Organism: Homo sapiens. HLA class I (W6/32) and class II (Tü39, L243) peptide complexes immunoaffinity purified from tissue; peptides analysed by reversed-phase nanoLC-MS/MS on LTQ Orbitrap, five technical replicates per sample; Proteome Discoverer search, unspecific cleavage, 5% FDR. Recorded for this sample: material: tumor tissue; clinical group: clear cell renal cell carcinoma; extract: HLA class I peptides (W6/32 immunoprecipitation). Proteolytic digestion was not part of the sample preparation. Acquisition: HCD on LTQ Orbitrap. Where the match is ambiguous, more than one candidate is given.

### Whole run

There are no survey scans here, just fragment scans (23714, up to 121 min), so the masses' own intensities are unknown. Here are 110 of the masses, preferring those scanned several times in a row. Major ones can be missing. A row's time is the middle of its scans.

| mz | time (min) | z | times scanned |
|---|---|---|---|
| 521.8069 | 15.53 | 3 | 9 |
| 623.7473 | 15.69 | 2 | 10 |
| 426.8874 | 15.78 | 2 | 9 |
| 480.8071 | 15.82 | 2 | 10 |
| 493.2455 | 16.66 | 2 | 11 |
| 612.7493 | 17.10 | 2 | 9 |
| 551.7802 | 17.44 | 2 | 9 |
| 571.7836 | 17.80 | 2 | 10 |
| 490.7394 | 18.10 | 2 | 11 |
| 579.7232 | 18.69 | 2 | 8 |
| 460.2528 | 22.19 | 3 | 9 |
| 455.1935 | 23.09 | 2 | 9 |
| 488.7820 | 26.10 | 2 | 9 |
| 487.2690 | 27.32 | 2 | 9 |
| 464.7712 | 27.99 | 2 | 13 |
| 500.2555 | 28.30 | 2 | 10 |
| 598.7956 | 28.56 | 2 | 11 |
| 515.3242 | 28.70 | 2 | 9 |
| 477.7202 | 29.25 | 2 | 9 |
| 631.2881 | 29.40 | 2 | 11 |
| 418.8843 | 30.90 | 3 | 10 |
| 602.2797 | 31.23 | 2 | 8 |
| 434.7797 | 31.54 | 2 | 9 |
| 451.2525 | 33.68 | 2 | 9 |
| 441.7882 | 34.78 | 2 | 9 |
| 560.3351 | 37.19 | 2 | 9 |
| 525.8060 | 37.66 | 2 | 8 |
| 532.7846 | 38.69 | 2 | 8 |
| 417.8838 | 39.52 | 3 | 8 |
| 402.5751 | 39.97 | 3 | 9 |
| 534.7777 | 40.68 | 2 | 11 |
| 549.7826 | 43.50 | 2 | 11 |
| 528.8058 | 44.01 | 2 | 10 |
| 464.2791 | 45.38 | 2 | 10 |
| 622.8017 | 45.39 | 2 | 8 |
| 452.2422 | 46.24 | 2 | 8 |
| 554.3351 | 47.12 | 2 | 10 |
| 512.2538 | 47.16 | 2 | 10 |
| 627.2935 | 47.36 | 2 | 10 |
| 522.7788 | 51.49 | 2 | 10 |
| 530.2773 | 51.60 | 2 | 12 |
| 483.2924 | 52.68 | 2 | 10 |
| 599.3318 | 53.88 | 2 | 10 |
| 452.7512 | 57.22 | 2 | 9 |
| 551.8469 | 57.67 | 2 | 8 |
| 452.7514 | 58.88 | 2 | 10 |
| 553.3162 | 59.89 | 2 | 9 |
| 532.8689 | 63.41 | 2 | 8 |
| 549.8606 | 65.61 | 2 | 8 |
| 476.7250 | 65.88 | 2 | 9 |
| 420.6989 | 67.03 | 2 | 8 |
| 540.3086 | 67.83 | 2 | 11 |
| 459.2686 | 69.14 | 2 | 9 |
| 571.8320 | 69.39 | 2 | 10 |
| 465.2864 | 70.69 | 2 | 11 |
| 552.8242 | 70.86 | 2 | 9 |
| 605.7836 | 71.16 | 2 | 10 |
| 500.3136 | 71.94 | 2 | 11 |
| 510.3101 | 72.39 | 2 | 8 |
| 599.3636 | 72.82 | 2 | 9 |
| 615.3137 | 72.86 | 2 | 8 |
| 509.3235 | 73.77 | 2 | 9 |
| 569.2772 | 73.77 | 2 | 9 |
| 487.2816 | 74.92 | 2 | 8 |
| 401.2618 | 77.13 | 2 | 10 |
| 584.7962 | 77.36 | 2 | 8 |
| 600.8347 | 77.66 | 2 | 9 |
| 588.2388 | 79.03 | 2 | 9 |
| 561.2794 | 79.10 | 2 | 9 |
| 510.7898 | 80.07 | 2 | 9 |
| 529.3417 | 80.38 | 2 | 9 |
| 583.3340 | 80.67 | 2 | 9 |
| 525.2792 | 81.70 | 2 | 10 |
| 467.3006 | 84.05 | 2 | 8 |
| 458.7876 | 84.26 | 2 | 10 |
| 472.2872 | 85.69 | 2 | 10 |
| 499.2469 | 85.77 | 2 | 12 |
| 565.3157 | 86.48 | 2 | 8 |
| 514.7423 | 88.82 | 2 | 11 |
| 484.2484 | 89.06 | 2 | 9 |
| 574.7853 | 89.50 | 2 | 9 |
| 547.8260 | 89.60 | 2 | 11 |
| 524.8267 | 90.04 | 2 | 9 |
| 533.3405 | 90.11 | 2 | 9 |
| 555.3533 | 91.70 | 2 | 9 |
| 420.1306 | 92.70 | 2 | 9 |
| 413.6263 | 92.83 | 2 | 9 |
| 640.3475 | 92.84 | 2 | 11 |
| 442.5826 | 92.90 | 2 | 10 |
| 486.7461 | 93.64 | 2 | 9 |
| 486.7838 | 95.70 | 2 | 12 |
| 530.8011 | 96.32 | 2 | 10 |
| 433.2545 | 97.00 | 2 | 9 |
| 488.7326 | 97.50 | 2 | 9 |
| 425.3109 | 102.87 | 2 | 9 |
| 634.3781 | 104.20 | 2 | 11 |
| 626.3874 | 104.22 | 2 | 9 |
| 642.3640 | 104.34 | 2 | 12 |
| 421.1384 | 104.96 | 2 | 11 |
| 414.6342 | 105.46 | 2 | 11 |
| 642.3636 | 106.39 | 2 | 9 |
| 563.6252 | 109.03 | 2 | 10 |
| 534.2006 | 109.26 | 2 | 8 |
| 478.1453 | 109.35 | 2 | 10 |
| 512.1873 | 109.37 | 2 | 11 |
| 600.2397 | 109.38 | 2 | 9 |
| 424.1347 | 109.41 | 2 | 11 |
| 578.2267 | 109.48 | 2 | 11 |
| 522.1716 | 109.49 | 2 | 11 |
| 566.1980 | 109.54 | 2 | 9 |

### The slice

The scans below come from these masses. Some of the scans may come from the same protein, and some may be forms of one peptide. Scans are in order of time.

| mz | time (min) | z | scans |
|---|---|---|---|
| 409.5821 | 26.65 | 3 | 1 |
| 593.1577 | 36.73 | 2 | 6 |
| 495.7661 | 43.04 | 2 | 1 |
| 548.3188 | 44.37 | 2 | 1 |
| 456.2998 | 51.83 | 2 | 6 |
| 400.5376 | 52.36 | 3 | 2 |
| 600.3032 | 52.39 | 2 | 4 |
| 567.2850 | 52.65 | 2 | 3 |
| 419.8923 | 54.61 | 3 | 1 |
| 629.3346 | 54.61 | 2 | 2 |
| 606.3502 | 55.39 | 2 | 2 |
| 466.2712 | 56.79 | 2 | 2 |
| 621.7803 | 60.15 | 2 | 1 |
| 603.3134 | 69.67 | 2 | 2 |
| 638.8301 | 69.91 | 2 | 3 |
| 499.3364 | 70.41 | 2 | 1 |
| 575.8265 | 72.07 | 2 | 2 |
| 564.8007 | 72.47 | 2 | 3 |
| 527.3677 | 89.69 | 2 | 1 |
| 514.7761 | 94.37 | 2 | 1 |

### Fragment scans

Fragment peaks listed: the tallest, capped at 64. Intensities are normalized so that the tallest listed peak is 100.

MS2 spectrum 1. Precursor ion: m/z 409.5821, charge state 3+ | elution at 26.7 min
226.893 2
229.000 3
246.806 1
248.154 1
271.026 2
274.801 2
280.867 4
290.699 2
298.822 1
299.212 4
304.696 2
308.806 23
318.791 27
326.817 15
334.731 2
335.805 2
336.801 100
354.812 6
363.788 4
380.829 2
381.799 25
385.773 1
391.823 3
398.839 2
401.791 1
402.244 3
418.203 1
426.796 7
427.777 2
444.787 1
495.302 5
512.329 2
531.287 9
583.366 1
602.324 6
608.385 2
Possible identities:
- KRLNLAENRL, highly likely, 90%
Peak annotations:
226.893 2 n/a
229.000 3 n/a
246.806 1 n/a
248.154 1 b4-NH3++
271.026 2 n/a
274.801 2 n/a
280.867 4 n/a
290.699 2 n/a
298.822 1 n/a
299.212 4 n/a
304.696 2 b5-NH3++
308.806 23 n/a
318.791 27 n/a
326.817 15 n/a
334.731 2 n/a
335.805 2 n/a
336.801 100 n/a
354.812 6 n/a
363.788 4 n/a
380.829 2 n/a
381.799 25 n/a
385.773 1 n/a
391.823 3 n/a
398.839 2 n/a
401.791 1 n/a
402.244 3 y3
418.203 1 n/a
426.796 7 n/a
427.777 2 n/a
444.787 1 n/a
495.302 5 b4-NH3
512.329 2 b4
531.287 9 y4
583.366 1 n/a
602.324 6 y5
608.385 2 b5-NH3

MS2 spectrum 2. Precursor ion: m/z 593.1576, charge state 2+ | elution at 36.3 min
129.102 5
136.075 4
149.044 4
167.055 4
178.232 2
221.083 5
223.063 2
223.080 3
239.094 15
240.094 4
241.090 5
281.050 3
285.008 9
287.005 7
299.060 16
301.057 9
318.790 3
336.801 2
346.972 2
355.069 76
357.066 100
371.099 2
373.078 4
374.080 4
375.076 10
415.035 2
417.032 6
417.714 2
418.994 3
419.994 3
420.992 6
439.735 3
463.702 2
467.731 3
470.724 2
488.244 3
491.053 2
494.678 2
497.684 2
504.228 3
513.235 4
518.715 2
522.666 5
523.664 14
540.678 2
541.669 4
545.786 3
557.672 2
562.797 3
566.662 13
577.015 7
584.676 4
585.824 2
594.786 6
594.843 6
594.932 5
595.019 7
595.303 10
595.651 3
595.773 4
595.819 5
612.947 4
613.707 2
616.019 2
Possible identities: unassigned

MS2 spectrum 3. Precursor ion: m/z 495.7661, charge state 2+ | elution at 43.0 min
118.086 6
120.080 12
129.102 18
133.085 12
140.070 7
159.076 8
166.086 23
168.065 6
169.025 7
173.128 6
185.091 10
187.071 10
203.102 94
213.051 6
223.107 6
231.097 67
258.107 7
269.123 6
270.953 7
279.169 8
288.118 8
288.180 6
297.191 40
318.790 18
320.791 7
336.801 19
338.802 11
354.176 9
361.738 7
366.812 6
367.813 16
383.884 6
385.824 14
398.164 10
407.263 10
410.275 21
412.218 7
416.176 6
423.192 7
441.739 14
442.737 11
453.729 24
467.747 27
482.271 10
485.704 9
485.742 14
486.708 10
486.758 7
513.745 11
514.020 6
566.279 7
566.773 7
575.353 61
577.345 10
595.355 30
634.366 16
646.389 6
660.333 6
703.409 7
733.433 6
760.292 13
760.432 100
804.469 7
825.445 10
Possible identities:
- TEGGAPAKLF, almost certain, 99%
Peak annotations:
118.086 6 n/a
120.080 12 immonium F
129.102 18 n/a
133.085 12 n/a
140.070 7 n/a
159.076 8 n/a
166.086 23 y1
168.065 6 n/a
169.025 7 n/a
173.128 6 n/a
185.091 10 n/a
187.071 10 n/a
203.102 94 a2
213.051 6 n/a
223.107 6 n/a
231.097 67 b2
258.107 7 n/a
269.123 6 n/a
270.953 7 n/a
279.169 8 y2
288.118 8 b3
288.180 6 y5++
297.191 40 int. PAK
318.790 18 n/a
320.791 7 n/a
336.801 19 n/a
338.802 11 n/a
354.176 9 n/a
361.738 7 n/a
366.812 6 n/a
367.813 16 n/a
383.884 6 n/a
385.824 14 n/a
398.164 10 b5-H2O
407.263 10 y3
410.275 21 int. PAKL
412.218 7 n/a
416.176 6 b5
423.192 7 n/a
441.739 14 n/a
442.737 11 n/a
453.729 24 n/a
467.747 27 n/a
482.271 10 n/a
485.704 9 n/a
485.742 14 n/a
486.708 10 n/a
486.758 7 parent-H2O++
513.745 11 n/a
514.020 6 n/a
566.279 7 n/a
566.773 7 n/a
575.353 61 y5
577.345 10 n/a
595.355 30 n/a
634.366 16 n/a
646.389 6 y6
660.333 6 n/a
703.409 7 y7
733.433 6 n/a
760.292 13 n/a
760.432 100 y8
804.469 7 n/a
825.445 10 b9
Another precursor seems to contribute: GEAVVNRVF, 2+, precursor 495.77. Ions: b2 187.071, b3 258.107, y5 634.366, y6 733.433, y7 804.469

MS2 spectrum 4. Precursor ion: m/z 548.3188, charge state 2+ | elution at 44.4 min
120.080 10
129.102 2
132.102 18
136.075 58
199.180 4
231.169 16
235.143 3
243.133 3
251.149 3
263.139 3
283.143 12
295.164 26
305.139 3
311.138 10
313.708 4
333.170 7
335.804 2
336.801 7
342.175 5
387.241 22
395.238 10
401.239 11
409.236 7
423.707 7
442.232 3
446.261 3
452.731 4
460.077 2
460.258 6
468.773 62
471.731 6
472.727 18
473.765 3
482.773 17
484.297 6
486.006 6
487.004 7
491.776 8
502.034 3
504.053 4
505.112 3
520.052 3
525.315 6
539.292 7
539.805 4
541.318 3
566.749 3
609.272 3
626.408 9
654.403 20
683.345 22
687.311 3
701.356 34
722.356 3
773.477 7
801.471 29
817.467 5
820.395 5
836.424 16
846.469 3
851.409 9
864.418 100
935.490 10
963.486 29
Possible identities:
- ARQKGIFYL, highly likely, 85%
- RQKQLFYL, less likely, 15%
The fragments do not clearly separate these candidates.
Peak annotations (top candidate):
120.080 10 immonium F
129.102 2 n/a
132.102 18 y1
136.075 58 immonium Y
199.180 4 n/a
231.169 16 n/a
235.143 3 n/a
243.133 3 n/a
251.149 3 n/a
263.139 3 n/a
283.143 12 n/a
295.164 26 y2
305.139 3 n/a
311.138 10 n/a
313.708 4 n/a
333.170 7 n/a
335.804 2 n/a
336.801 7 n/a
342.175 5 n/a
387.241 22 n/a
395.238 10 n/a
401.239 11 b7++
409.236 7 n/a
423.707 7 n/a
442.232 3 y3
446.261 3 n/a
452.731 4 n/a
460.077 2 n/a
460.258 6 n/a
468.773 62 n/a
471.731 6 n/a
472.727 18 n/a
473.765 3 b8-H2O++
482.773 17 b8++
484.297 6 b4
486.006 6 n/a
487.004 7 n/a
491.776 8 n/a
502.034 3 n/a
504.053 4 n/a
505.112 3 n/a
520.052 3 n/a
525.315 6 n/a
539.292 7 n/a
539.805 4 parent-NH3++
541.318 3 b5
566.749 3 n/a
609.272 3 n/a
626.408 9 a6
654.403 20 b6
683.345 22 n/a
687.311 3 n/a
701.356 34 n/a
722.356 3 n/a
773.477 7 a7
801.471 29 b7
817.467 5 n/a
820.395 5 n/a
836.424 16 n/a
846.469 3 n/a
851.409 9 n/a
864.418 100 n/a
935.490 10 n/a
963.486 29 n/a

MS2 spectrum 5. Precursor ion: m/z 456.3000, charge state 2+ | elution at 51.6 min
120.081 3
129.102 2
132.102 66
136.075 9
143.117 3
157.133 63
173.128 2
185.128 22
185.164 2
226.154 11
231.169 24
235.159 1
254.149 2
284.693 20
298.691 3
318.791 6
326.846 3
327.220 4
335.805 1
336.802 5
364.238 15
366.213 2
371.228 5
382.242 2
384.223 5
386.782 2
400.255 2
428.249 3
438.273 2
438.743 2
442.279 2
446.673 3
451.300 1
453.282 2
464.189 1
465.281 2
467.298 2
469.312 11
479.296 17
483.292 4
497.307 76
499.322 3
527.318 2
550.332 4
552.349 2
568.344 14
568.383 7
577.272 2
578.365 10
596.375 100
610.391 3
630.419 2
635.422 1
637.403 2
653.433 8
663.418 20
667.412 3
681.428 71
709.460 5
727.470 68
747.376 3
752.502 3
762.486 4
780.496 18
Possible identities:
- ALPKGTIVL, almost certain, 98%
Peak annotations:
120.081 3 n/a
129.102 2 n/a
132.102 66 y1
136.075 9 n/a
143.117 3 n/a
157.133 63 a2
173.128 2 n/a
185.128 22 b2
185.164 2 n/a
226.154 11 int. PK
231.169 24 y2
235.159 1 n/a
254.149 2 n/a
284.693 20 n/a
298.691 3 n/a
318.791 6 n/a
326.846 3 n/a
327.220 4 n/a
335.805 1 n/a
336.802 5 n/a
364.238 15 y7++
366.213 2 n/a
371.228 5 int. GTIV
382.242 2 b8-NH3++
384.223 5 int. PKGT
386.782 2 n/a
400.255 2 int. KGTI
428.249 3 n/a
438.273 2 n/a
438.743 2 n/a
442.279 2 n/a
446.673 3 n/a
451.300 1 n/a
453.282 2 n/a
464.189 1 n/a
465.281 2 n/a
467.298 2 b5
469.312 11 n/a
479.296 17 n/a
483.292 4 n/a
497.307 76 int. PKGTI
499.322 3 n/a
527.318 2 n/a
550.332 4 b6-H2O
552.349 2 n/a
568.344 14 b6
568.383 7 n/a
577.272 2 n/a
578.365 10 n/a
596.375 100 int. PKGTIV
610.391 3 n/a
630.419 2 y6
635.422 1 n/a
637.403 2 n/a
653.433 8 a7
663.418 20 b7-H2O
667.412 3 n/a
681.428 71 b7
709.460 5 y7-H2O
727.470 68 y7
747.376 3 n/a
752.502 3 a8
762.486 4 b8-H2O
780.496 18 b8

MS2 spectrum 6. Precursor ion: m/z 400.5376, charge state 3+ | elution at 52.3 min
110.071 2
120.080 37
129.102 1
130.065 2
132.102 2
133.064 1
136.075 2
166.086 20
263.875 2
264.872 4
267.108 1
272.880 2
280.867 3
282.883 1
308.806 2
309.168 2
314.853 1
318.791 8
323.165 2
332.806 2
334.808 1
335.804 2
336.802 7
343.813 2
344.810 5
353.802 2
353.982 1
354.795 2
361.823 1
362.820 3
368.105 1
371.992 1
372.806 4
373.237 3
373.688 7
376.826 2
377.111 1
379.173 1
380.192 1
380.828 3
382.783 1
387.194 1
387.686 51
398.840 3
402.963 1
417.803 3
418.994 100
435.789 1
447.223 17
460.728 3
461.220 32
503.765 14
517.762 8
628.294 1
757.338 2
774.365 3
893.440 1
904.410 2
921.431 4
Possible identities:
- RRSNMEFLF, almost certain, 98%
Peak annotations:
110.071 2 n/a
120.080 37 immonium F
129.102 1 n/a
130.065 2 n/a
132.102 2 n/a
133.064 1 n/a
136.075 2 n/a
166.086 20 y1
263.875 2 n/a
264.872 4 n/a
267.108 1 n/a
272.880 2 n/a
280.867 3 n/a
282.883 1 n/a
308.806 2 n/a
309.168 2 n/a
314.853 1 n/a
318.791 8 n/a
323.165 2 b5++
332.806 2 n/a
334.808 1 n/a
335.804 2 n/a
336.802 7 n/a
343.813 2 n/a
344.810 5 n/a
353.802 2 n/a
353.982 1 n/a
354.795 2 n/a
361.823 1 n/a
362.820 3 n/a
368.105 1 n/a
371.992 1 n/a
372.806 4 n/a
373.237 3 n/a
373.688 7 n/a
376.826 2 n/a
377.111 1 n/a
379.173 1 b6-NH3++
380.192 1 n/a
380.828 3 n/a
382.783 1 n/a
387.194 1 n/a
387.686 51 b6++
398.840 3 n/a
402.963 1 n/a
417.803 3 n/a
418.994 100 n/a
435.789 1 n/a
447.223 17 n/a
460.728 3 n/a
461.220 32 b7++
503.765 14 n/a
517.762 8 b8++
628.294 1 b5-NH3
757.338 2 b6-NH3
774.365 3 b6
893.440 1 a7
904.410 2 b7-NH3
921.431 4 b7

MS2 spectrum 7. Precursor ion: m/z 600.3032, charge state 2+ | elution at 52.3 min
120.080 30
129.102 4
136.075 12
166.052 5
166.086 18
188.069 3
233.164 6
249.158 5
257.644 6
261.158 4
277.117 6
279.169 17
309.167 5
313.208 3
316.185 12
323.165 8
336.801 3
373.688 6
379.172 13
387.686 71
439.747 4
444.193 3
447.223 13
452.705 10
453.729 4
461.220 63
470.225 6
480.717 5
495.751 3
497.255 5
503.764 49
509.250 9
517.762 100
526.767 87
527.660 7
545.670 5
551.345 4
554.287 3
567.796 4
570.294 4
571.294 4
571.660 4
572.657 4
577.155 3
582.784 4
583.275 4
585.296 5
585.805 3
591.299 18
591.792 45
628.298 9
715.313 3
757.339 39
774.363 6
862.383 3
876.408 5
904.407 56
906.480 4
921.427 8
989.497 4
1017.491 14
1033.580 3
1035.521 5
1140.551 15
Same neutral mass as scan 6, at another charge and at about the same time. The peaks in common include that scan's b5++, b6, b6++, b7, b7++, b8++ and y1.
Possible identities:
- RRSNMEFLF, almost certain, 99%
Peak annotations:
120.080 30 immonium F
129.102 4 n/a
136.075 12 n/a
166.052 5 n/a
166.086 18 y1
188.069 3 n/a
233.164 6 n/a
249.158 5 n/a
257.644 6 b4++
261.158 4 y2-H2O
277.117 6 int. EF
279.169 17 y2
309.167 5 n/a
313.208 3 b2
316.185 12 n/a
323.165 8 b5++
336.801 3 n/a
373.688 6 n/a
379.172 13 b6-NH3++
387.686 71 b6++
439.747 4 n/a
444.193 3 n/a
447.223 13 n/a
452.705 10 b7-NH3++
453.729 4 n/a
461.220 63 b7++
470.225 6 n/a
480.717 5 n/a
495.751 3 n/a
497.255 5 b4-NH3
503.764 49 n/a
509.250 9 b8-NH3++
517.762 100 b8++
526.767 87 n/a
527.660 7 n/a
545.670 5 n/a
551.345 4 n/a
554.287 3 n/a
567.796 4 n/a
570.294 4 n/a
571.294 4 n/a
571.660 4 n/a
572.657 4 n/a
577.155 3 n/a
582.784 4 n/a
583.275 4 n/a
585.296 5 n/a
585.805 3 n/a
591.299 18 parent-H2O++
591.792 45 parent-NH3++
628.298 9 b5-NH3
715.313 3 n/a
757.339 39 b6-NH3
774.363 6 b6
862.383 3 n/a
876.408 5 n/a
904.407 56 b7-NH3
906.480 4 n/a
921.427 8 b7
989.497 4 n/a
1017.491 14 b8-NH3
1033.580 3 n/a
1035.521 5 n/a
1140.551 15 n/a

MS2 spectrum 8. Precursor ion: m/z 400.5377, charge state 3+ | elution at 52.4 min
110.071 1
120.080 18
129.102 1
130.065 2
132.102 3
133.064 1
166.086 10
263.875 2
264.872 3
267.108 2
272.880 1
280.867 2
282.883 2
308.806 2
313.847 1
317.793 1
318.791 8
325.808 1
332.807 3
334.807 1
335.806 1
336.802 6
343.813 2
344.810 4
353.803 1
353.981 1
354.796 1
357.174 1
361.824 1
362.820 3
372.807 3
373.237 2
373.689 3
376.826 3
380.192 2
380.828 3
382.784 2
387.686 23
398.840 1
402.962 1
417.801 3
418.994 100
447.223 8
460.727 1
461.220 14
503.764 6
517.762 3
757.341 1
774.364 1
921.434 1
Same precursor as scan 6 and at about the same time. Recurring here: scan 6's b6, b6++, b7, b7++, b8++ and y1.
Possible identities:
- RRSNMEFLF, highly likely, 90%
Peak annotations:
110.071 1 n/a
120.080 18 immonium F
129.102 1 n/a
130.065 2 n/a
132.102 3 n/a
133.064 1 n/a
166.086 10 y1
263.875 2 n/a
264.872 3 n/a
267.108 2 n/a
272.880 1 n/a
280.867 2 n/a
282.883 2 n/a
308.806 2 n/a
313.847 1 n/a
317.793 1 n/a
318.791 8 n/a
325.808 1 n/a
332.807 3 n/a
334.807 1 n/a
335.806 1 n/a
336.802 6 n/a
343.813 2 n/a
344.810 4 n/a
353.803 1 n/a
353.981 1 n/a
354.796 1 n/a
357.174 1 n/a
361.824 1 n/a
362.820 3 n/a
372.807 3 n/a
373.237 2 n/a
373.689 3 n/a
376.826 3 n/a
380.192 2 n/a
380.828 3 n/a
382.784 2 n/a
387.686 23 b6++
398.840 1 n/a
402.962 1 n/a
417.801 3 n/a
418.994 100 n/a
447.223 8 n/a
460.727 1 n/a
461.220 14 b7++
503.764 6 n/a
517.762 3 b8++
757.341 1 b6-NH3
774.364 1 b6
921.434 1 b7

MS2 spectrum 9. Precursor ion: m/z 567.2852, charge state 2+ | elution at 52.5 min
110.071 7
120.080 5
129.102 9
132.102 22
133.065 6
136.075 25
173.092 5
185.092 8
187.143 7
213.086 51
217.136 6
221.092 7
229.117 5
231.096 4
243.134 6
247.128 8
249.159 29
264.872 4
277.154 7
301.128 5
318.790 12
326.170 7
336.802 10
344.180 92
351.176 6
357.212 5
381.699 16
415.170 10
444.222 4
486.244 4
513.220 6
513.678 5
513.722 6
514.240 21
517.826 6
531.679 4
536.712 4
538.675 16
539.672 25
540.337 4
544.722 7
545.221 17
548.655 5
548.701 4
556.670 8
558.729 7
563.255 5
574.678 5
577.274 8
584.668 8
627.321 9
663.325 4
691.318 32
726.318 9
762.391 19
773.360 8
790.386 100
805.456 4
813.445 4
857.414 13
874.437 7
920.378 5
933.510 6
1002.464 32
Possible identities:
- YLYHNVPDL, almost certain, 99%
Peak annotations:
110.071 7 immonium H
120.080 5 n/a
129.102 9 n/a
132.102 22 y1
133.065 6 n/a
136.075 25 immonium Y
173.092 5 n/a
185.092 8 int. PD-CO
187.143 7 n/a
213.086 51 int. PD
217.136 6 n/a
221.092 7 n/a
229.117 5 y2-H2O
231.096 4 n/a
243.134 6 n/a
247.128 8 y2
249.159 29 a2
264.872 4 n/a
277.154 7 b2
301.128 5 int. YH
318.790 12 n/a
326.170 7 y3-H2O
336.802 10 n/a
344.180 92 y3
351.176 6 int. HNV
357.212 5 n/a
381.699 16 n/a
415.170 10 int. YHN
444.222 4 b7++
486.244 4 n/a
513.220 6 n/a
513.678 5 n/a
513.722 6 n/a
514.240 21 int. YHNV
517.826 6 n/a
531.679 4 n/a
536.712 4 n/a
538.675 16 n/a
539.672 25 n/a
540.337 4 n/a
544.722 7 n/a
545.221 17 n/a
548.655 5 n/a
548.701 4 n/a
556.670 8 n/a
558.729 7 n/a
563.255 5 n/a
574.678 5 n/a
577.274 8 b4
584.668 8 n/a
627.321 9 n/a
663.325 4 a5
691.318 32 b5
726.318 9 n/a
762.391 19 a6
773.360 8 b6-NH3
790.386 100 b6
805.456 4 n/a
813.445 4 n/a
857.414 13 y7
874.437 7 n/a
920.378 5 n/a
933.510 6 n/a
1002.464 32 b8

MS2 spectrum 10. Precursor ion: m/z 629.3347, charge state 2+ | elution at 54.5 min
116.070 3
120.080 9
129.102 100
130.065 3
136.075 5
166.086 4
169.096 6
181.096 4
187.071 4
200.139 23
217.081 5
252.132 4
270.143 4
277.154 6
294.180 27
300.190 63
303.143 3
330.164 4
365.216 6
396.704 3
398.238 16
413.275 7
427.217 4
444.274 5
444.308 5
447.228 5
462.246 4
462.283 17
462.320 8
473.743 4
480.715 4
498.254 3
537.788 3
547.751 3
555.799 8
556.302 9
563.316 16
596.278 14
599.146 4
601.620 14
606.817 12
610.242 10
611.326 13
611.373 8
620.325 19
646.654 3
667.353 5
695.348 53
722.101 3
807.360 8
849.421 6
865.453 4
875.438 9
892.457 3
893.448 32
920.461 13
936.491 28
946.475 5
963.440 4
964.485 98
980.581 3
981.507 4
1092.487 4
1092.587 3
Possible identities:
- YRFEVPTAKF, almost certain, 99%
Peak annotations:
116.070 3 n/a
120.080 9 immonium F
129.102 100 n/a
130.065 3 n/a
136.075 5 immonium Y
166.086 4 y1
169.096 6 n/a
181.096 4 n/a
187.071 4 n/a
200.139 23 int. AK
217.081 5 n/a
252.132 4 int. PTA-H2O
270.143 4 int. PTA
277.154 6 y2-NH3
294.180 27 y2
300.190 63 n/a
303.143 3 b2-NH3
330.164 4 n/a
365.216 6 y3
396.704 3 b6++
398.238 16 int. PTAK
413.275 7 n/a
427.217 4 int. EVPT
444.274 5 n/a
444.308 5 n/a
447.228 5 b7++
462.246 4 n/a
462.283 17 n/a
462.320 8 n/a
473.743 4 b8-H2O++
480.715 4 n/a
498.254 3 n/a
537.788 3 b9-H2O++
547.751 3 n/a
555.799 8 n/a
556.302 9 n/a
563.316 16 y5
596.278 14 b4
599.146 4 n/a
601.620 14 n/a
606.817 12 n/a
610.242 10 n/a
611.326 13 n/a
611.373 8 n/a
620.325 19 parent-H2O++
646.654 3 n/a
667.353 5 a5
695.348 53 b5
722.101 3 n/a
807.360 8 n/a
849.421 6 n/a
865.453 4 a7
875.438 9 b7-H2O
892.457 3 n/a
893.448 32 b7
920.461 13 n/a
936.491 28 a8
946.475 5 b8-H2O
963.440 4 n/a
964.485 98 b8
980.581 3 n/a
981.507 4 n/a
1092.487 4 n/a
1092.587 3 b9

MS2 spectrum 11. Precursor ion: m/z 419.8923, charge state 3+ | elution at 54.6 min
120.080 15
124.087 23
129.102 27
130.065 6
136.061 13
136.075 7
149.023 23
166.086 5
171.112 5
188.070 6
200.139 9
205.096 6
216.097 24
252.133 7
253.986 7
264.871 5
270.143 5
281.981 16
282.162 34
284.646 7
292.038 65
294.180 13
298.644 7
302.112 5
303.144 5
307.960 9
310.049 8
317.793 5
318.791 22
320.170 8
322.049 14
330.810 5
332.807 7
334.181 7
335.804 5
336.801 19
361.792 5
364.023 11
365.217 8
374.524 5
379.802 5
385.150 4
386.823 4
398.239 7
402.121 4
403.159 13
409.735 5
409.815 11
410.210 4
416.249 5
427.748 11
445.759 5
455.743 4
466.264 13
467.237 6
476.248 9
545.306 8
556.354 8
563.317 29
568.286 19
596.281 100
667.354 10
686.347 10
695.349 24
The same neutral mass as scan 10, at another charge and at about the same time. Shared peaks include that scan's b4, b5, y1, y2, y3 and y5.
Possible identities:
- YRFEVPTAKF, almost certain, 99%
Peak annotations:
120.080 15 immonium F
124.087 23 n/a
129.102 27 n/a
130.065 6 n/a
136.061 13 n/a
136.075 7 immonium Y
149.023 23 n/a
166.086 5 y1
171.112 5 n/a
188.070 6 n/a
200.139 9 n/a
205.096 6 n/a
216.097 24 n/a
252.133 7 int. PTA-H2O
253.986 7 n/a
264.871 5 n/a
270.143 5 int. PTA
281.981 16 n/a
282.162 34 y5++
284.646 7 n/a
292.038 65 n/a
294.180 13 y2
298.644 7 b4++
302.112 5 n/a
303.144 5 b2-NH3
307.960 9 n/a
310.049 8 n/a
317.793 5 n/a
318.791 22 n/a
320.170 8 b2
322.049 14 n/a
330.810 5 n/a
332.807 7 n/a
334.181 7 n/a
335.804 5 n/a
336.801 19 n/a
361.792 5 n/a
364.023 11 n/a
365.217 8 y3
374.524 5 n/a
379.802 5 n/a
385.150 4 n/a
386.823 4 n/a
398.239 7 int. PTAK
402.121 4 n/a
403.159 13 n/a
409.735 5 n/a
409.815 11 n/a
410.210 4 n/a
416.249 5 n/a
427.748 11 n/a
445.759 5 n/a
455.743 4 n/a
466.264 13 y4
467.237 6 b3
476.248 9 n/a
545.306 8 y5-H2O
556.354 8 n/a
563.317 29 y5
568.286 19 a4
596.281 100 b4
667.354 10 a5
686.347 10 n/a
695.349 24 b5

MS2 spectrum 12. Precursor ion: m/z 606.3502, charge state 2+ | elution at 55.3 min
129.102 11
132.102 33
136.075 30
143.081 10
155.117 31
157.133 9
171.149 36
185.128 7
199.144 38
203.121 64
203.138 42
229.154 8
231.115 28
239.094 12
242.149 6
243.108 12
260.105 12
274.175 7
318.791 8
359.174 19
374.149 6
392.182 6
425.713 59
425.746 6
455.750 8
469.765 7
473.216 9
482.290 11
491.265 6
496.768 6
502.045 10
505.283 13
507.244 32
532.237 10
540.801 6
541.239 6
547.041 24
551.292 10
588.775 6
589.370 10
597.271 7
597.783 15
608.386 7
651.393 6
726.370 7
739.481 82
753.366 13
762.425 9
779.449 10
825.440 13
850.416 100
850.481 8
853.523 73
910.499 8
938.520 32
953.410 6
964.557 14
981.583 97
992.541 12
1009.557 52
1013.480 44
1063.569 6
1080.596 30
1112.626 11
Possible identities:
- VMQNPRVLAAL, almost certain, 99%
Peak annotations:
129.102 11 n/a
132.102 33 y1
136.075 30 n/a
143.081 10 int. AA
155.117 31 n/a
157.133 9 n/a
171.149 36 n/a
185.128 7 y2-H2O
199.144 38 n/a
203.121 64 a2
203.138 42 y2
229.154 8 n/a
231.115 28 b2
239.094 12 n/a
242.149 6 n/a
243.108 12 int. QN
260.105 12 int. MQ
274.175 7 y3
318.791 8 n/a
359.174 19 b3
374.149 6 int. MQN
392.182 6 n/a
425.713 59 n/a
425.746 6 n/a
455.750 8 n/a
469.765 7 b8++
473.216 9 b4
482.290 11 n/a
491.265 6 n/a
496.768 6 b9-NH3++
502.045 10 n/a
505.283 13 b9++
507.244 32 n/a
532.237 10 n/a
540.801 6 b10++
541.239 6 n/a
547.041 24 n/a
551.292 10 n/a
588.775 6 n/a
589.370 10 n/a
597.271 7 n/a
597.783 15 n/a
608.386 7 int. PRVLAA
651.393 6 n/a
726.370 7 b6
739.481 82 y7
753.366 13 n/a
762.425 9 n/a
779.449 10 n/a
825.440 13 b7
850.416 100 n/a
850.481 8 n/a
853.523 73 y8
910.499 8 n/a
938.520 32 b8
953.410 6 n/a
964.557 14 y9-NH3
981.583 97 y9
992.541 12 n/a
1009.557 52 b9
1013.480 44 n/a
1063.569 6 b10-NH3
1080.596 30 b10
1112.626 11 y10

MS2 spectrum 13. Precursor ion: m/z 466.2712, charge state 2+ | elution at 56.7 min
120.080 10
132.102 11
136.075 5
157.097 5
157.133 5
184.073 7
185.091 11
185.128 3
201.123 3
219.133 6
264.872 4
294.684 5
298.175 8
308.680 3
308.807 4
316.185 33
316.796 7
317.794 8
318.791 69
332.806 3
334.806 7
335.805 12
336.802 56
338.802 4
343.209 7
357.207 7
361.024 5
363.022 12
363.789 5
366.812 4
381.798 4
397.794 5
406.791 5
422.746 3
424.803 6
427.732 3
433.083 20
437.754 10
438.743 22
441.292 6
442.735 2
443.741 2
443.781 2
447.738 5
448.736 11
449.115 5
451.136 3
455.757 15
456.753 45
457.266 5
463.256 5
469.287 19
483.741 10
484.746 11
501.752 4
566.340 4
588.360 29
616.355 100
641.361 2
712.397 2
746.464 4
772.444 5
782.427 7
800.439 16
Possible identities:
- GRVGVFPSL, almost certain, 99%
Peak annotations:
120.080 10 immonium F
132.102 11 y1
136.075 5 n/a
157.097 5 n/a
157.133 5 n/a
184.073 7 n/a
185.091 11 n/a
185.128 3 n/a
201.123 3 y2-H2O
219.133 6 y2
264.872 4 n/a
294.684 5 n/a
298.175 8 y3-H2O
308.680 3 b6++
308.807 4 n/a
316.185 33 y3
316.796 7 n/a
317.794 8 n/a
318.791 69 n/a
332.806 3 n/a
334.806 7 n/a
335.805 12 n/a
336.802 56 n/a
338.802 4 n/a
343.209 7 n/a
357.207 7 b7++
361.024 5 n/a
363.022 12 n/a
363.789 5 n/a
366.812 4 n/a
381.798 4 n/a
397.794 5 n/a
406.791 5 n/a
422.746 3 n/a
424.803 6 n/a
427.732 3 n/a
433.083 20 n/a
437.754 10 n/a
438.743 22 n/a
441.292 6 a5
442.735 2 n/a
443.741 2 n/a
443.781 2 n/a
447.738 5 n/a
448.736 11 n/a
449.115 5 n/a
451.136 3 n/a
455.757 15 n/a
456.753 45 n/a
457.266 5 parent-H2O++
463.256 5 y4
469.287 19 b5
483.741 10 n/a
484.746 11 n/a
501.752 4 n/a
566.340 4 n/a
588.360 29 a6
616.355 100 b6
641.361 2 n/a
712.397 2 n/a
746.464 4 n/a
772.444 5 a8
782.427 7 b8-H2O
800.439 16 b8

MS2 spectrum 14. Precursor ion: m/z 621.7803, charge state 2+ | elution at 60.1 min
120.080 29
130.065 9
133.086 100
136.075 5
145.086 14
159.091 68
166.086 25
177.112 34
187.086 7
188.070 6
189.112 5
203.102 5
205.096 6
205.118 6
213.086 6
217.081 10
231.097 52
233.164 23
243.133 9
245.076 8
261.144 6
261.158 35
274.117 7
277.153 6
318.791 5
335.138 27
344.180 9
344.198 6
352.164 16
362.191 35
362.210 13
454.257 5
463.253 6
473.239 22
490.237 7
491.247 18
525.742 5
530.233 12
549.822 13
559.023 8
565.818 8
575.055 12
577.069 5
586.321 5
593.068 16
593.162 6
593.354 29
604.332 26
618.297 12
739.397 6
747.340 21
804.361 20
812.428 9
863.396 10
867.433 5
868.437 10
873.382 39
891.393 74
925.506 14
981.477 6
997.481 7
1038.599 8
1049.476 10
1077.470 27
Possible identities:
- ARFDGAEGSWF, almost certain, 99%
Peak annotations:
120.080 29 immonium F
130.065 9 n/a
133.086 100 n/a
136.075 5 n/a
145.086 14 n/a
159.091 68 immonium W
166.086 25 y1
177.112 34 n/a
187.086 7 n/a
188.070 6 n/a
189.112 5 n/a
203.102 5 n/a
205.096 6 n/a
205.118 6 n/a
213.086 6 n/a
217.081 10 n/a
231.097 52 n/a
233.164 23 n/a
243.133 9 n/a
245.076 8 n/a
261.144 6 n/a
261.158 35 n/a
274.117 7 n/a
277.153 6 n/a
318.791 5 n/a
335.138 27 n/a
344.180 9 n/a
344.198 6 n/a
352.164 16 y2
362.191 35 n/a
362.210 13 n/a
454.257 5 n/a
463.253 6 n/a
473.239 22 n/a
490.237 7 b4
491.247 18 n/a
525.742 5 n/a
530.233 12 b5-NH3
549.822 13 n/a
559.023 8 n/a
565.818 8 n/a
575.055 12 n/a
577.069 5 n/a
586.321 5 n/a
593.068 16 n/a
593.162 6 n/a
593.354 29 n/a
604.332 26 n/a
618.297 12 b6
739.397 6 n/a
747.340 21 b7
804.361 20 b8
812.428 9 n/a
863.396 10 a9
867.433 5 n/a
868.437 10 n/a
873.382 39 b9-H2O
891.393 74 b9
925.506 14 n/a
981.477 6 n/a
997.481 7 n/a
1038.599 8 n/a
1049.476 10 a10
1077.470 27 b10

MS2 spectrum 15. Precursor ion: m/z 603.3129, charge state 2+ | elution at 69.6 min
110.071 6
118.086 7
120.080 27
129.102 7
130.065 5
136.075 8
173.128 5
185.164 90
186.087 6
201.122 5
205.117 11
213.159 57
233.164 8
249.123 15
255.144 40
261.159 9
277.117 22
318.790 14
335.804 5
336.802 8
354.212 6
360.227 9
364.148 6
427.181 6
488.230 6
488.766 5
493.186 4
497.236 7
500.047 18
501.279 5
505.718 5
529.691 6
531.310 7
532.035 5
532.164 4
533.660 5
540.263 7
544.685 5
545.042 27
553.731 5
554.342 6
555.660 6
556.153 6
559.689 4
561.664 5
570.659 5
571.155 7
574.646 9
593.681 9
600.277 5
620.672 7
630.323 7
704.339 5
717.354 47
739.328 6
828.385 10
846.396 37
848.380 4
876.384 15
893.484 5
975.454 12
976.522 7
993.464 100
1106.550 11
Possible identities:
- VLFESEFVHV, almost certain, 99%
Peak annotations:
110.071 6 immonium H
118.086 7 y1
120.080 27 immonium F
129.102 7 n/a
130.065 5 n/a
136.075 8 n/a
173.128 5 n/a
185.164 90 a2
186.087 6 n/a
201.122 5 n/a
205.117 11 n/a
213.159 57 b2
233.164 8 int. LF-CO
249.123 15 int. FE-CO
255.144 40 y2
261.159 9 int. LF
277.117 22 int. FE
318.790 14 n/a
335.804 5 n/a
336.802 8 n/a
354.212 6 y3
360.227 9 b3
364.148 6 int. FES
427.181 6 n/a
488.230 6 y8-H2O++
488.766 5 n/a
493.186 4 n/a
497.236 7 y8++
500.047 18 n/a
501.279 5 y4
505.718 5 n/a
529.691 6 n/a
531.310 7 n/a
532.035 5 n/a
532.164 4 n/a
533.660 5 n/a
540.263 7 n/a
544.685 5 n/a
545.042 27 n/a
553.731 5 n/a
554.342 6 n/a
555.660 6 n/a
556.153 6 n/a
559.689 4 n/a
561.664 5 n/a
570.659 5 n/a
571.155 7 n/a
574.646 9 n/a
593.681 9 n/a
600.277 5 n/a
620.672 7 n/a
630.323 7 y5
704.339 5 n/a
717.354 47 y6
739.328 6 n/a
828.385 10 y7-H2O
846.396 37 y7
848.380 4 n/a
876.384 15 n/a
893.484 5 n/a
975.454 12 y8-H2O
976.522 7 n/a
993.464 100 y8
1106.550 11 y9

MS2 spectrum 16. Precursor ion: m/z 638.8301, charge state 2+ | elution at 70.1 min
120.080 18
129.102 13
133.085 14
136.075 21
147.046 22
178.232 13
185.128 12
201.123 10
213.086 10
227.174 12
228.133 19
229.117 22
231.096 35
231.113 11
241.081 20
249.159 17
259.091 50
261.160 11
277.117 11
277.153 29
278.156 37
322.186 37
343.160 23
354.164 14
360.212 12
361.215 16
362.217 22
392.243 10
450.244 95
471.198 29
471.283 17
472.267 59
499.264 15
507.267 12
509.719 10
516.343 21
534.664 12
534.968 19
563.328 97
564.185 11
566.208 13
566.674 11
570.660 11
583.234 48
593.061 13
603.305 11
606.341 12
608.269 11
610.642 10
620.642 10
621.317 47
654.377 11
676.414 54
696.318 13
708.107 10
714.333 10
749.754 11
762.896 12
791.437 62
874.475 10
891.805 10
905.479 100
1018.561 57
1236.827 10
Possible identities:
- EELNDLIQRF, almost certain, 99%
Peak annotations:
120.080 18 immonium F
129.102 13 n/a
133.085 14 n/a
136.075 21 n/a
147.046 22 n/a
178.232 13 n/a
185.128 12 n/a
201.123 10 int. DL-CO
213.086 10 n/a
227.174 12 int. LI
228.133 19 int. LN
229.117 22 int. DL
231.096 35 a2
231.113 11 n/a
241.081 20 b2-H2O
249.159 17 n/a
259.091 50 b2
261.160 11 n/a
277.117 11 n/a
277.153 29 n/a
278.156 37 n/a
322.186 37 y2
343.160 23 int. LND
354.164 14 b3-H2O
360.212 12 n/a
361.215 16 n/a
362.217 22 n/a
392.243 10 n/a
450.244 95 y3
471.198 29 n/a
471.283 17 n/a
472.267 59 n/a
499.264 15 n/a
507.267 12 n/a
509.719 10 n/a
516.343 21 n/a
534.664 12 n/a
534.968 19 n/a
563.328 97 y4
564.185 11 n/a
566.208 13 n/a
566.674 11 n/a
570.660 11 n/a
583.234 48 b5-H2O
593.061 13 n/a
603.305 11 n/a
606.341 12 n/a
608.269 11 n/a
610.642 10 n/a
620.642 10 n/a
621.317 47 n/a
654.377 11 n/a
676.414 54 y5
696.318 13 b6-H2O
708.107 10 n/a
714.333 10 b6
749.754 11 n/a
762.896 12 n/a
791.437 62 y6
874.475 10 n/a
891.805 10 n/a
905.479 100 y7
1018.561 57 y8
1236.827 10 n/a

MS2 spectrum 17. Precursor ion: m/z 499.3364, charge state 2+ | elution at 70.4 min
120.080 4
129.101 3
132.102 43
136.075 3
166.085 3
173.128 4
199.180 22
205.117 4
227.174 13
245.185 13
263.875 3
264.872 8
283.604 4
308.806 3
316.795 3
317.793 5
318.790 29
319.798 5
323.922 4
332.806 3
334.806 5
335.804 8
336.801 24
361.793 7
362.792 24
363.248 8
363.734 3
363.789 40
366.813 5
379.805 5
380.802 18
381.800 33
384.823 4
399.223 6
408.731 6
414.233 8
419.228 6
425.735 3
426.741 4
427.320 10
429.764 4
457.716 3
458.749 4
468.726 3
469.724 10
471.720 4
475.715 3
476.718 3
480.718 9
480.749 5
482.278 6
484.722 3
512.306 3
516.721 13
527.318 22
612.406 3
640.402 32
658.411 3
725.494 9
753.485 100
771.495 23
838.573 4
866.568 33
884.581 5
Possible identities:
- LLLKGDILL, almost certain, 99%
Peak annotations:
120.080 4 n/a
129.101 3 n/a
132.102 43 y1
136.075 3 n/a
166.085 3 n/a
173.128 4 n/a
199.180 22 a2
205.117 4 n/a
227.174 13 b2
245.185 13 y2
263.875 3 n/a
264.872 8 n/a
283.604 4 n/a
308.806 3 n/a
316.795 3 n/a
317.793 5 n/a
318.790 29 n/a
319.798 5 n/a
323.922 4 n/a
332.806 3 n/a
334.806 5 n/a
335.804 8 n/a
336.801 24 n/a
361.793 7 n/a
362.792 24 n/a
363.248 8 n/a
363.734 3 n/a
363.789 40 n/a
366.813 5 n/a
379.805 5 n/a
380.802 18 n/a
381.800 33 n/a
384.823 4 n/a
399.223 6 int. GDIL
408.731 6 n/a
414.233 8 int. LKGD
419.228 6 n/a
425.735 3 n/a
426.741 4 n/a
427.320 10 n/a
429.764 4 n/a
457.716 3 n/a
458.749 4 n/a
468.726 3 n/a
469.724 10 n/a
471.720 4 n/a
475.715 3 n/a
476.718 3 n/a
480.718 9 n/a
480.749 5 n/a
482.278 6 n/a
484.722 3 n/a
512.306 3 y5-H2O
516.721 13 n/a
527.318 22 n/a
612.406 3 a6
640.402 32 b6
658.411 3 y6
725.494 9 a7
753.485 100 b7
771.495 23 y7
838.573 4 a8
866.568 33 b8
884.581 5 y8

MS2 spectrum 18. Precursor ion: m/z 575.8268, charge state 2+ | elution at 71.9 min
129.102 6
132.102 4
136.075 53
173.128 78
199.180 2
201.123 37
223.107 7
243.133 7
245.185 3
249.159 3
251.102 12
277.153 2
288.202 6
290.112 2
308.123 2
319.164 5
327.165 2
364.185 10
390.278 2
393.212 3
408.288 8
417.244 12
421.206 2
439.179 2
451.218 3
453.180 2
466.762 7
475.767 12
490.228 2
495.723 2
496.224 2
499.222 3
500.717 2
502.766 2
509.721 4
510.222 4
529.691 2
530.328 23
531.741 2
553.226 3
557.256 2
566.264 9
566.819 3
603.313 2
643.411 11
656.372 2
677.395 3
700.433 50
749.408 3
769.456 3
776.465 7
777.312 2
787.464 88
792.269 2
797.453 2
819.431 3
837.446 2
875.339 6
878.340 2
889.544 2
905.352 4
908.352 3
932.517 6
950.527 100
Possible identities:
- SLYSGLLERL, almost certain, 99%
Peak annotations:
129.102 6 n/a
132.102 4 y1
136.075 53 immonium Y
173.128 78 a2
199.180 2 n/a
201.123 37 b2
223.107 7 int. YS-CO
243.133 7 int. LE
245.185 3 n/a
249.159 3 int. LY-CO
251.102 12 int. YS
277.153 2 int. LY
288.202 6 y2
290.112 2 int. YSG-H2O
308.123 2 int. YSG
319.164 5 n/a
327.165 2 n/a
364.185 10 b3
390.278 2 n/a
393.212 3 n/a
408.288 8 n/a
417.244 12 y3
421.206 2 int. LYSG
439.179 2 n/a
451.218 3 b4
453.180 2 n/a
466.762 7 y8-H2O++
475.767 12 y8++
490.228 2 b5-H2O
495.723 2 n/a
496.224 2 n/a
499.222 3 n/a
500.717 2 n/a
502.766 2 n/a
509.721 4 n/a
510.222 4 n/a
529.691 2 n/a
530.328 23 y4
531.741 2 n/a
553.226 3 n/a
557.256 2 n/a
566.264 9 n/a
566.819 3 parent-H2O++
603.313 2 b6-H2O
643.411 11 y5
656.372 2 n/a
677.395 3 n/a
700.433 50 y6
749.408 3 n/a
769.456 3 y7-H2O
776.465 7 n/a
777.312 2 n/a
787.464 88 y7
792.269 2 n/a
797.453 2 n/a
819.431 3 n/a
837.446 2 n/a
875.339 6 n/a
878.340 2 n/a
889.544 2 n/a
905.352 4 n/a
908.352 3 n/a
932.517 6 y8-H2O
950.527 100 y8

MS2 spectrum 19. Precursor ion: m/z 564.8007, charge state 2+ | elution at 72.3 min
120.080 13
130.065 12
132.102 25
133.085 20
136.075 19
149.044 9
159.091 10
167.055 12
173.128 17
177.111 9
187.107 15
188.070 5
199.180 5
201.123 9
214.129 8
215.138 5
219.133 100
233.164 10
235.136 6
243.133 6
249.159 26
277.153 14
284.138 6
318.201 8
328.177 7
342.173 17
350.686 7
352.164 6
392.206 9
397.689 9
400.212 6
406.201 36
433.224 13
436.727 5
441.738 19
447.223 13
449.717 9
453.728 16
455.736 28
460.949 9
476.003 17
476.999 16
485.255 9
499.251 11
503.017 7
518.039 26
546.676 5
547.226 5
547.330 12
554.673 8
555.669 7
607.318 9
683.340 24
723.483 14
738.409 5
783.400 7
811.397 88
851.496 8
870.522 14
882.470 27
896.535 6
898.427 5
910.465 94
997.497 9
Possible identities:
- GRWPWQVSL, almost certain, 99%
Peak annotations:
120.080 13 n/a
130.065 12 n/a
132.102 25 y1
133.085 20 n/a
136.075 19 n/a
149.044 9 n/a
159.091 10 immonium W
167.055 12 n/a
173.128 17 n/a
177.111 9 n/a
187.107 15 int. VS
188.070 5 n/a
199.180 5 n/a
201.123 9 y2-H2O
214.129 8 b2
215.138 5 n/a
219.133 100 y2
233.164 10 n/a
235.136 6 n/a
243.133 6 n/a
249.159 26 n/a
277.153 14 n/a
284.138 6 int. WP
318.201 8 y3
328.177 7 n/a
342.173 17 b5++
350.686 7 n/a
352.164 6 n/a
392.206 9 n/a
397.689 9 b6-NH3++
400.212 6 b3
406.201 36 b6++
433.224 13 n/a
436.727 5 n/a
441.738 19 n/a
447.223 13 b7-NH3++
449.717 9 n/a
453.728 16 n/a
455.736 28 b7++
460.949 9 n/a
476.003 17 n/a
476.999 16 n/a
485.255 9 n/a
499.251 11 b8++
503.017 7 n/a
518.039 26 n/a
546.676 5 n/a
547.226 5 n/a
547.330 12 n/a
554.673 8 n/a
555.669 7 n/a
607.318 9 n/a
683.340 24 b5
723.483 14 n/a
738.409 5 n/a
783.400 7 a6
811.397 88 b6
851.496 8 n/a
870.522 14 n/a
882.470 27 a7
896.535 6 n/a
898.427 5 n/a
910.465 94 b7
997.497 9 b8

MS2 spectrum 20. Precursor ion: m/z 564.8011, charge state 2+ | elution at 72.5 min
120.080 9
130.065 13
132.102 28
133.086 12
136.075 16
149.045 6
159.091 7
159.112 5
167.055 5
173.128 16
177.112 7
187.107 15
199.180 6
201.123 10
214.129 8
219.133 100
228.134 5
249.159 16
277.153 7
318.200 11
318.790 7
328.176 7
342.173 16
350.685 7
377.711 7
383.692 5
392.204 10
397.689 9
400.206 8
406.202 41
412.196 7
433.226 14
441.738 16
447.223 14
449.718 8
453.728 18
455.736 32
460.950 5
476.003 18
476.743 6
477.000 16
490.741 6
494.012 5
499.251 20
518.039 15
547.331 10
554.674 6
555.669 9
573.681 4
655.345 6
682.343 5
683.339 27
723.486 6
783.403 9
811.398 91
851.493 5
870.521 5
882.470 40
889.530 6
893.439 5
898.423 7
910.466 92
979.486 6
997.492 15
Same precursor as scan 19 and at about the same time. Recurring here: that scan's b6++, b7, b7++, b8, b8++, y1, y2 and y3.
Possible identities:
- GRWPWQVSL, almost certain, 99%
Peak annotations:
120.080 9 n/a
130.065 13 n/a
132.102 28 y1
133.086 12 n/a
136.075 16 n/a
149.045 6 n/a
159.091 7 immonium W
159.112 5 int. VS-CO
167.055 5 n/a
173.128 16 n/a
177.112 7 n/a
187.107 15 int. VS
199.180 6 n/a
201.123 10 y2-H2O
214.129 8 b2
219.133 100 y2
228.134 5 int. QV
249.159 16 n/a
277.153 7 n/a
318.200 11 y3
318.790 7 n/a
328.176 7 n/a
342.173 16 b5++
350.685 7 n/a
377.711 7 n/a
383.692 5 n/a
392.204 10 n/a
397.689 9 b6-NH3++
400.206 8 b3
406.202 41 b6++
412.196 7 int. PWQ
433.226 14 n/a
441.738 16 n/a
447.223 14 b7-NH3++
449.718 8 n/a
453.728 18 n/a
455.736 32 b7++
460.950 5 n/a
476.003 18 n/a
476.743 6 n/a
477.000 16 n/a
490.741 6 b8-NH3++
494.012 5 n/a
499.251 20 b8++
518.039 15 n/a
547.331 10 n/a
554.674 6 n/a
555.669 9 n/a
573.681 4 n/a
655.345 6 a5
682.343 5 n/a
683.339 27 b5
723.486 6 n/a
783.403 9 a6
811.398 91 b6
851.493 5 n/a
870.521 5 n/a
882.470 40 a7
889.530 6 n/a
893.439 5 b7-NH3
898.423 7 n/a
910.466 92 b7
979.486 6 b8-H2O
997.492 15 b8

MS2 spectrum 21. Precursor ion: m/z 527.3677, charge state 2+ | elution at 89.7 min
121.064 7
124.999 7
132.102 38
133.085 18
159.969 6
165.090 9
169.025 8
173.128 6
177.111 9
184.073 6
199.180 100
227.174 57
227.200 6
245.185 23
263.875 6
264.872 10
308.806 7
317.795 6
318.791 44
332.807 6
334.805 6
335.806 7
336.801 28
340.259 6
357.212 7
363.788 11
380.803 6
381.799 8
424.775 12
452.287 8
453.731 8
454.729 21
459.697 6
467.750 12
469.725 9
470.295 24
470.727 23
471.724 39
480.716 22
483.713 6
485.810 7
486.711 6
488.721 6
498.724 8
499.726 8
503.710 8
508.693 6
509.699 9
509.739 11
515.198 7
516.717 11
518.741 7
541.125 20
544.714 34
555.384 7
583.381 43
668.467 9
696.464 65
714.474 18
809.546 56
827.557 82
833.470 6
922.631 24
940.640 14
Possible identities:
- LLLDKLILL, almost certain, 98%
Peak annotations:
121.064 7 n/a
124.999 7 n/a
132.102 38 y1
133.085 18 n/a
159.969 6 n/a
165.090 9 n/a
169.025 8 n/a
173.128 6 n/a
177.111 9 n/a
184.073 6 n/a
199.180 100 a2
227.174 57 b2
227.200 6 n/a
245.185 23 y2
263.875 6 n/a
264.872 10 n/a
308.806 7 n/a
317.795 6 n/a
318.791 44 n/a
332.807 6 n/a
334.805 6 n/a
335.806 7 n/a
336.801 28 n/a
340.259 6 b3
357.212 7 int. LDK
363.788 11 n/a
380.803 6 n/a
381.799 8 n/a
424.775 12 n/a
452.287 8 n/a
453.731 8 n/a
454.729 21 n/a
459.697 6 n/a
467.750 12 n/a
469.725 9 n/a
470.295 24 int. LLDK
470.727 23 n/a
471.724 39 n/a
480.716 22 n/a
483.713 6 n/a
485.810 7 n/a
486.711 6 n/a
488.721 6 n/a
498.724 8 n/a
499.726 8 n/a
503.710 8 n/a
508.693 6 n/a
509.699 9 n/a
509.739 11 n/a
515.198 7 n/a
516.717 11 n/a
518.741 7 n/a
541.125 20 n/a
544.714 34 n/a
555.384 7 a5
583.381 43 b5
668.467 9 a6
696.464 65 b6
714.474 18 y6
809.546 56 b7
827.557 82 y7
833.470 6 n/a
922.631 24 b8
940.640 14 y8

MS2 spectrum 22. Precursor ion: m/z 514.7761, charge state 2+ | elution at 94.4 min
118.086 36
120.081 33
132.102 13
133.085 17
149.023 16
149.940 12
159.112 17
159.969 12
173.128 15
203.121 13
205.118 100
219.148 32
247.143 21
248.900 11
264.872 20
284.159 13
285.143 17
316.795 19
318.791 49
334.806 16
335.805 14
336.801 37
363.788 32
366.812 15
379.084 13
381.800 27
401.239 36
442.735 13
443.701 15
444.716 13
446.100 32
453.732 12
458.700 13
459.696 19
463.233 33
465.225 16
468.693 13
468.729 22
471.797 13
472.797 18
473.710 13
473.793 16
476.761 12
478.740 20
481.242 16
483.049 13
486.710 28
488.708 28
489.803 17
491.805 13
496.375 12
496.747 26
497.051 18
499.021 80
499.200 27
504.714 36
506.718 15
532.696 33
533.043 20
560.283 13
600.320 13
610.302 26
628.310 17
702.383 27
Possible identities:
- FVFSFPVSV, almost certain, 99%
Peak annotations:
118.086 36 y1
120.081 33 immonium F
132.102 13 n/a
133.085 17 n/a
149.023 16 n/a
149.940 12 n/a
159.112 17 n/a
159.969 12 n/a
173.128 15 n/a
203.121 13 n/a
205.118 100 y2
219.148 32 a2
247.143 21 b2
248.900 11 n/a
264.872 20 n/a
284.159 13 int. PVS
285.143 17 n/a
316.795 19 n/a
318.791 49 n/a
334.806 16 n/a
335.805 14 n/a
336.801 37 n/a
363.788 32 n/a
366.812 15 n/a
379.084 13 n/a
381.800 27 n/a
401.239 36 y4
442.735 13 n/a
443.701 15 n/a
444.716 13 n/a
446.100 32 n/a
453.732 12 n/a
458.700 13 n/a
459.696 19 n/a
463.233 33 b4-H2O
465.225 16 n/a
468.693 13 n/a
468.729 22 n/a
471.797 13 n/a
472.797 18 n/a
473.710 13 n/a
473.793 16 n/a
476.761 12 n/a
478.740 20 n/a
481.242 16 b4
483.049 13 n/a
486.710 28 n/a
488.708 28 n/a
489.803 17 n/a
491.805 13 n/a
496.375 12 n/a
496.747 26 n/a
497.051 18 n/a
499.021 80 n/a
499.200 27 n/a
504.714 36 n/a
506.718 15 n/a
532.696 33 n/a
533.043 20 n/a
560.283 13 n/a
600.320 13 a5
610.302 26 b5-H2O
628.310 17 b5
702.383 27 n/a

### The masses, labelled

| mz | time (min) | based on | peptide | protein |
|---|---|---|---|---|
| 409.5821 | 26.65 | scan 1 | KRLNLAENRL | LRRC32 |
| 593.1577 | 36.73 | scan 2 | unknown | - |
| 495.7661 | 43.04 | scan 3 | TEGGAPAKLF | TNS1 |
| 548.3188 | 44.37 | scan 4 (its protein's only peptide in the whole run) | ARQKGIFYL | ZDHHC9 (rests on one peptide) |
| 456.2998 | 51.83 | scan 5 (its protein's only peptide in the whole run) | ALPKGTIVL | PTGR1 (rests on one peptide) |
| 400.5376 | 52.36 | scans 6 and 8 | RRSNMEFLF | MAGT1 |
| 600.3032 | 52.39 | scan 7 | RRSNMEFLF | MAGT1 |
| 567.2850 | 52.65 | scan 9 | YLYHNVPDL | WDFY3 |
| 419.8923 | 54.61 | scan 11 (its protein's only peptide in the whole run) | YRFEVPTAKF | COMMD5 (rests on one peptide) |
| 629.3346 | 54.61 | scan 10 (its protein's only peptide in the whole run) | YRFEVPTAKF | COMMD5 (rests on one peptide) |
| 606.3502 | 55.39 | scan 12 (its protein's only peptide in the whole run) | VMQNPRVLAAL | NAP1L4 (rests on one peptide) |
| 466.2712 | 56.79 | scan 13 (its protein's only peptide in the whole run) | GRVGVFPSL | FCHSD1 (rests on one peptide) |
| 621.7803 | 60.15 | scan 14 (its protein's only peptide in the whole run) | ARFDGAEGSWF | ARHGEF1 (rests on one peptide) |
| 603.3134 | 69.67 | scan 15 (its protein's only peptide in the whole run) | VLFESEFVHV | ATP9B (rests on one peptide) |
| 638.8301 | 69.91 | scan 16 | EELNDLIQRF | PCM1 |
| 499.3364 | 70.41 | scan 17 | LLLKGDILL | TNS1 |
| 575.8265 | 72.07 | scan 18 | SLYSGLLERL | LRRC32 |
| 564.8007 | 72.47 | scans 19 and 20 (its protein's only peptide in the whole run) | GRWPWQVSL | HPN (or a close relative) (rests on one peptide) |
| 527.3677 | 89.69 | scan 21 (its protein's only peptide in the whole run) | LLLDKLILL | DOCK7 (rests on one peptide) |
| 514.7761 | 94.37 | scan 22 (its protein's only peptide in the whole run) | FVFSFPVSV | DUSP4 (rests on one peptide) |

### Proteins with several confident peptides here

- Scans 1 and 18: 2 peptides of Transforming growth factor beta activator LRRC32 (LRRC32, Q14392). These scans cover residues 135-144 and 517-526 of its 662 residues.
- Scans 3 and 17: 2 peptides of Tensin-1 (TNS1, Q9HBL0). These scans cover residues 365-373 and 1785-1794 of its 1839 residues.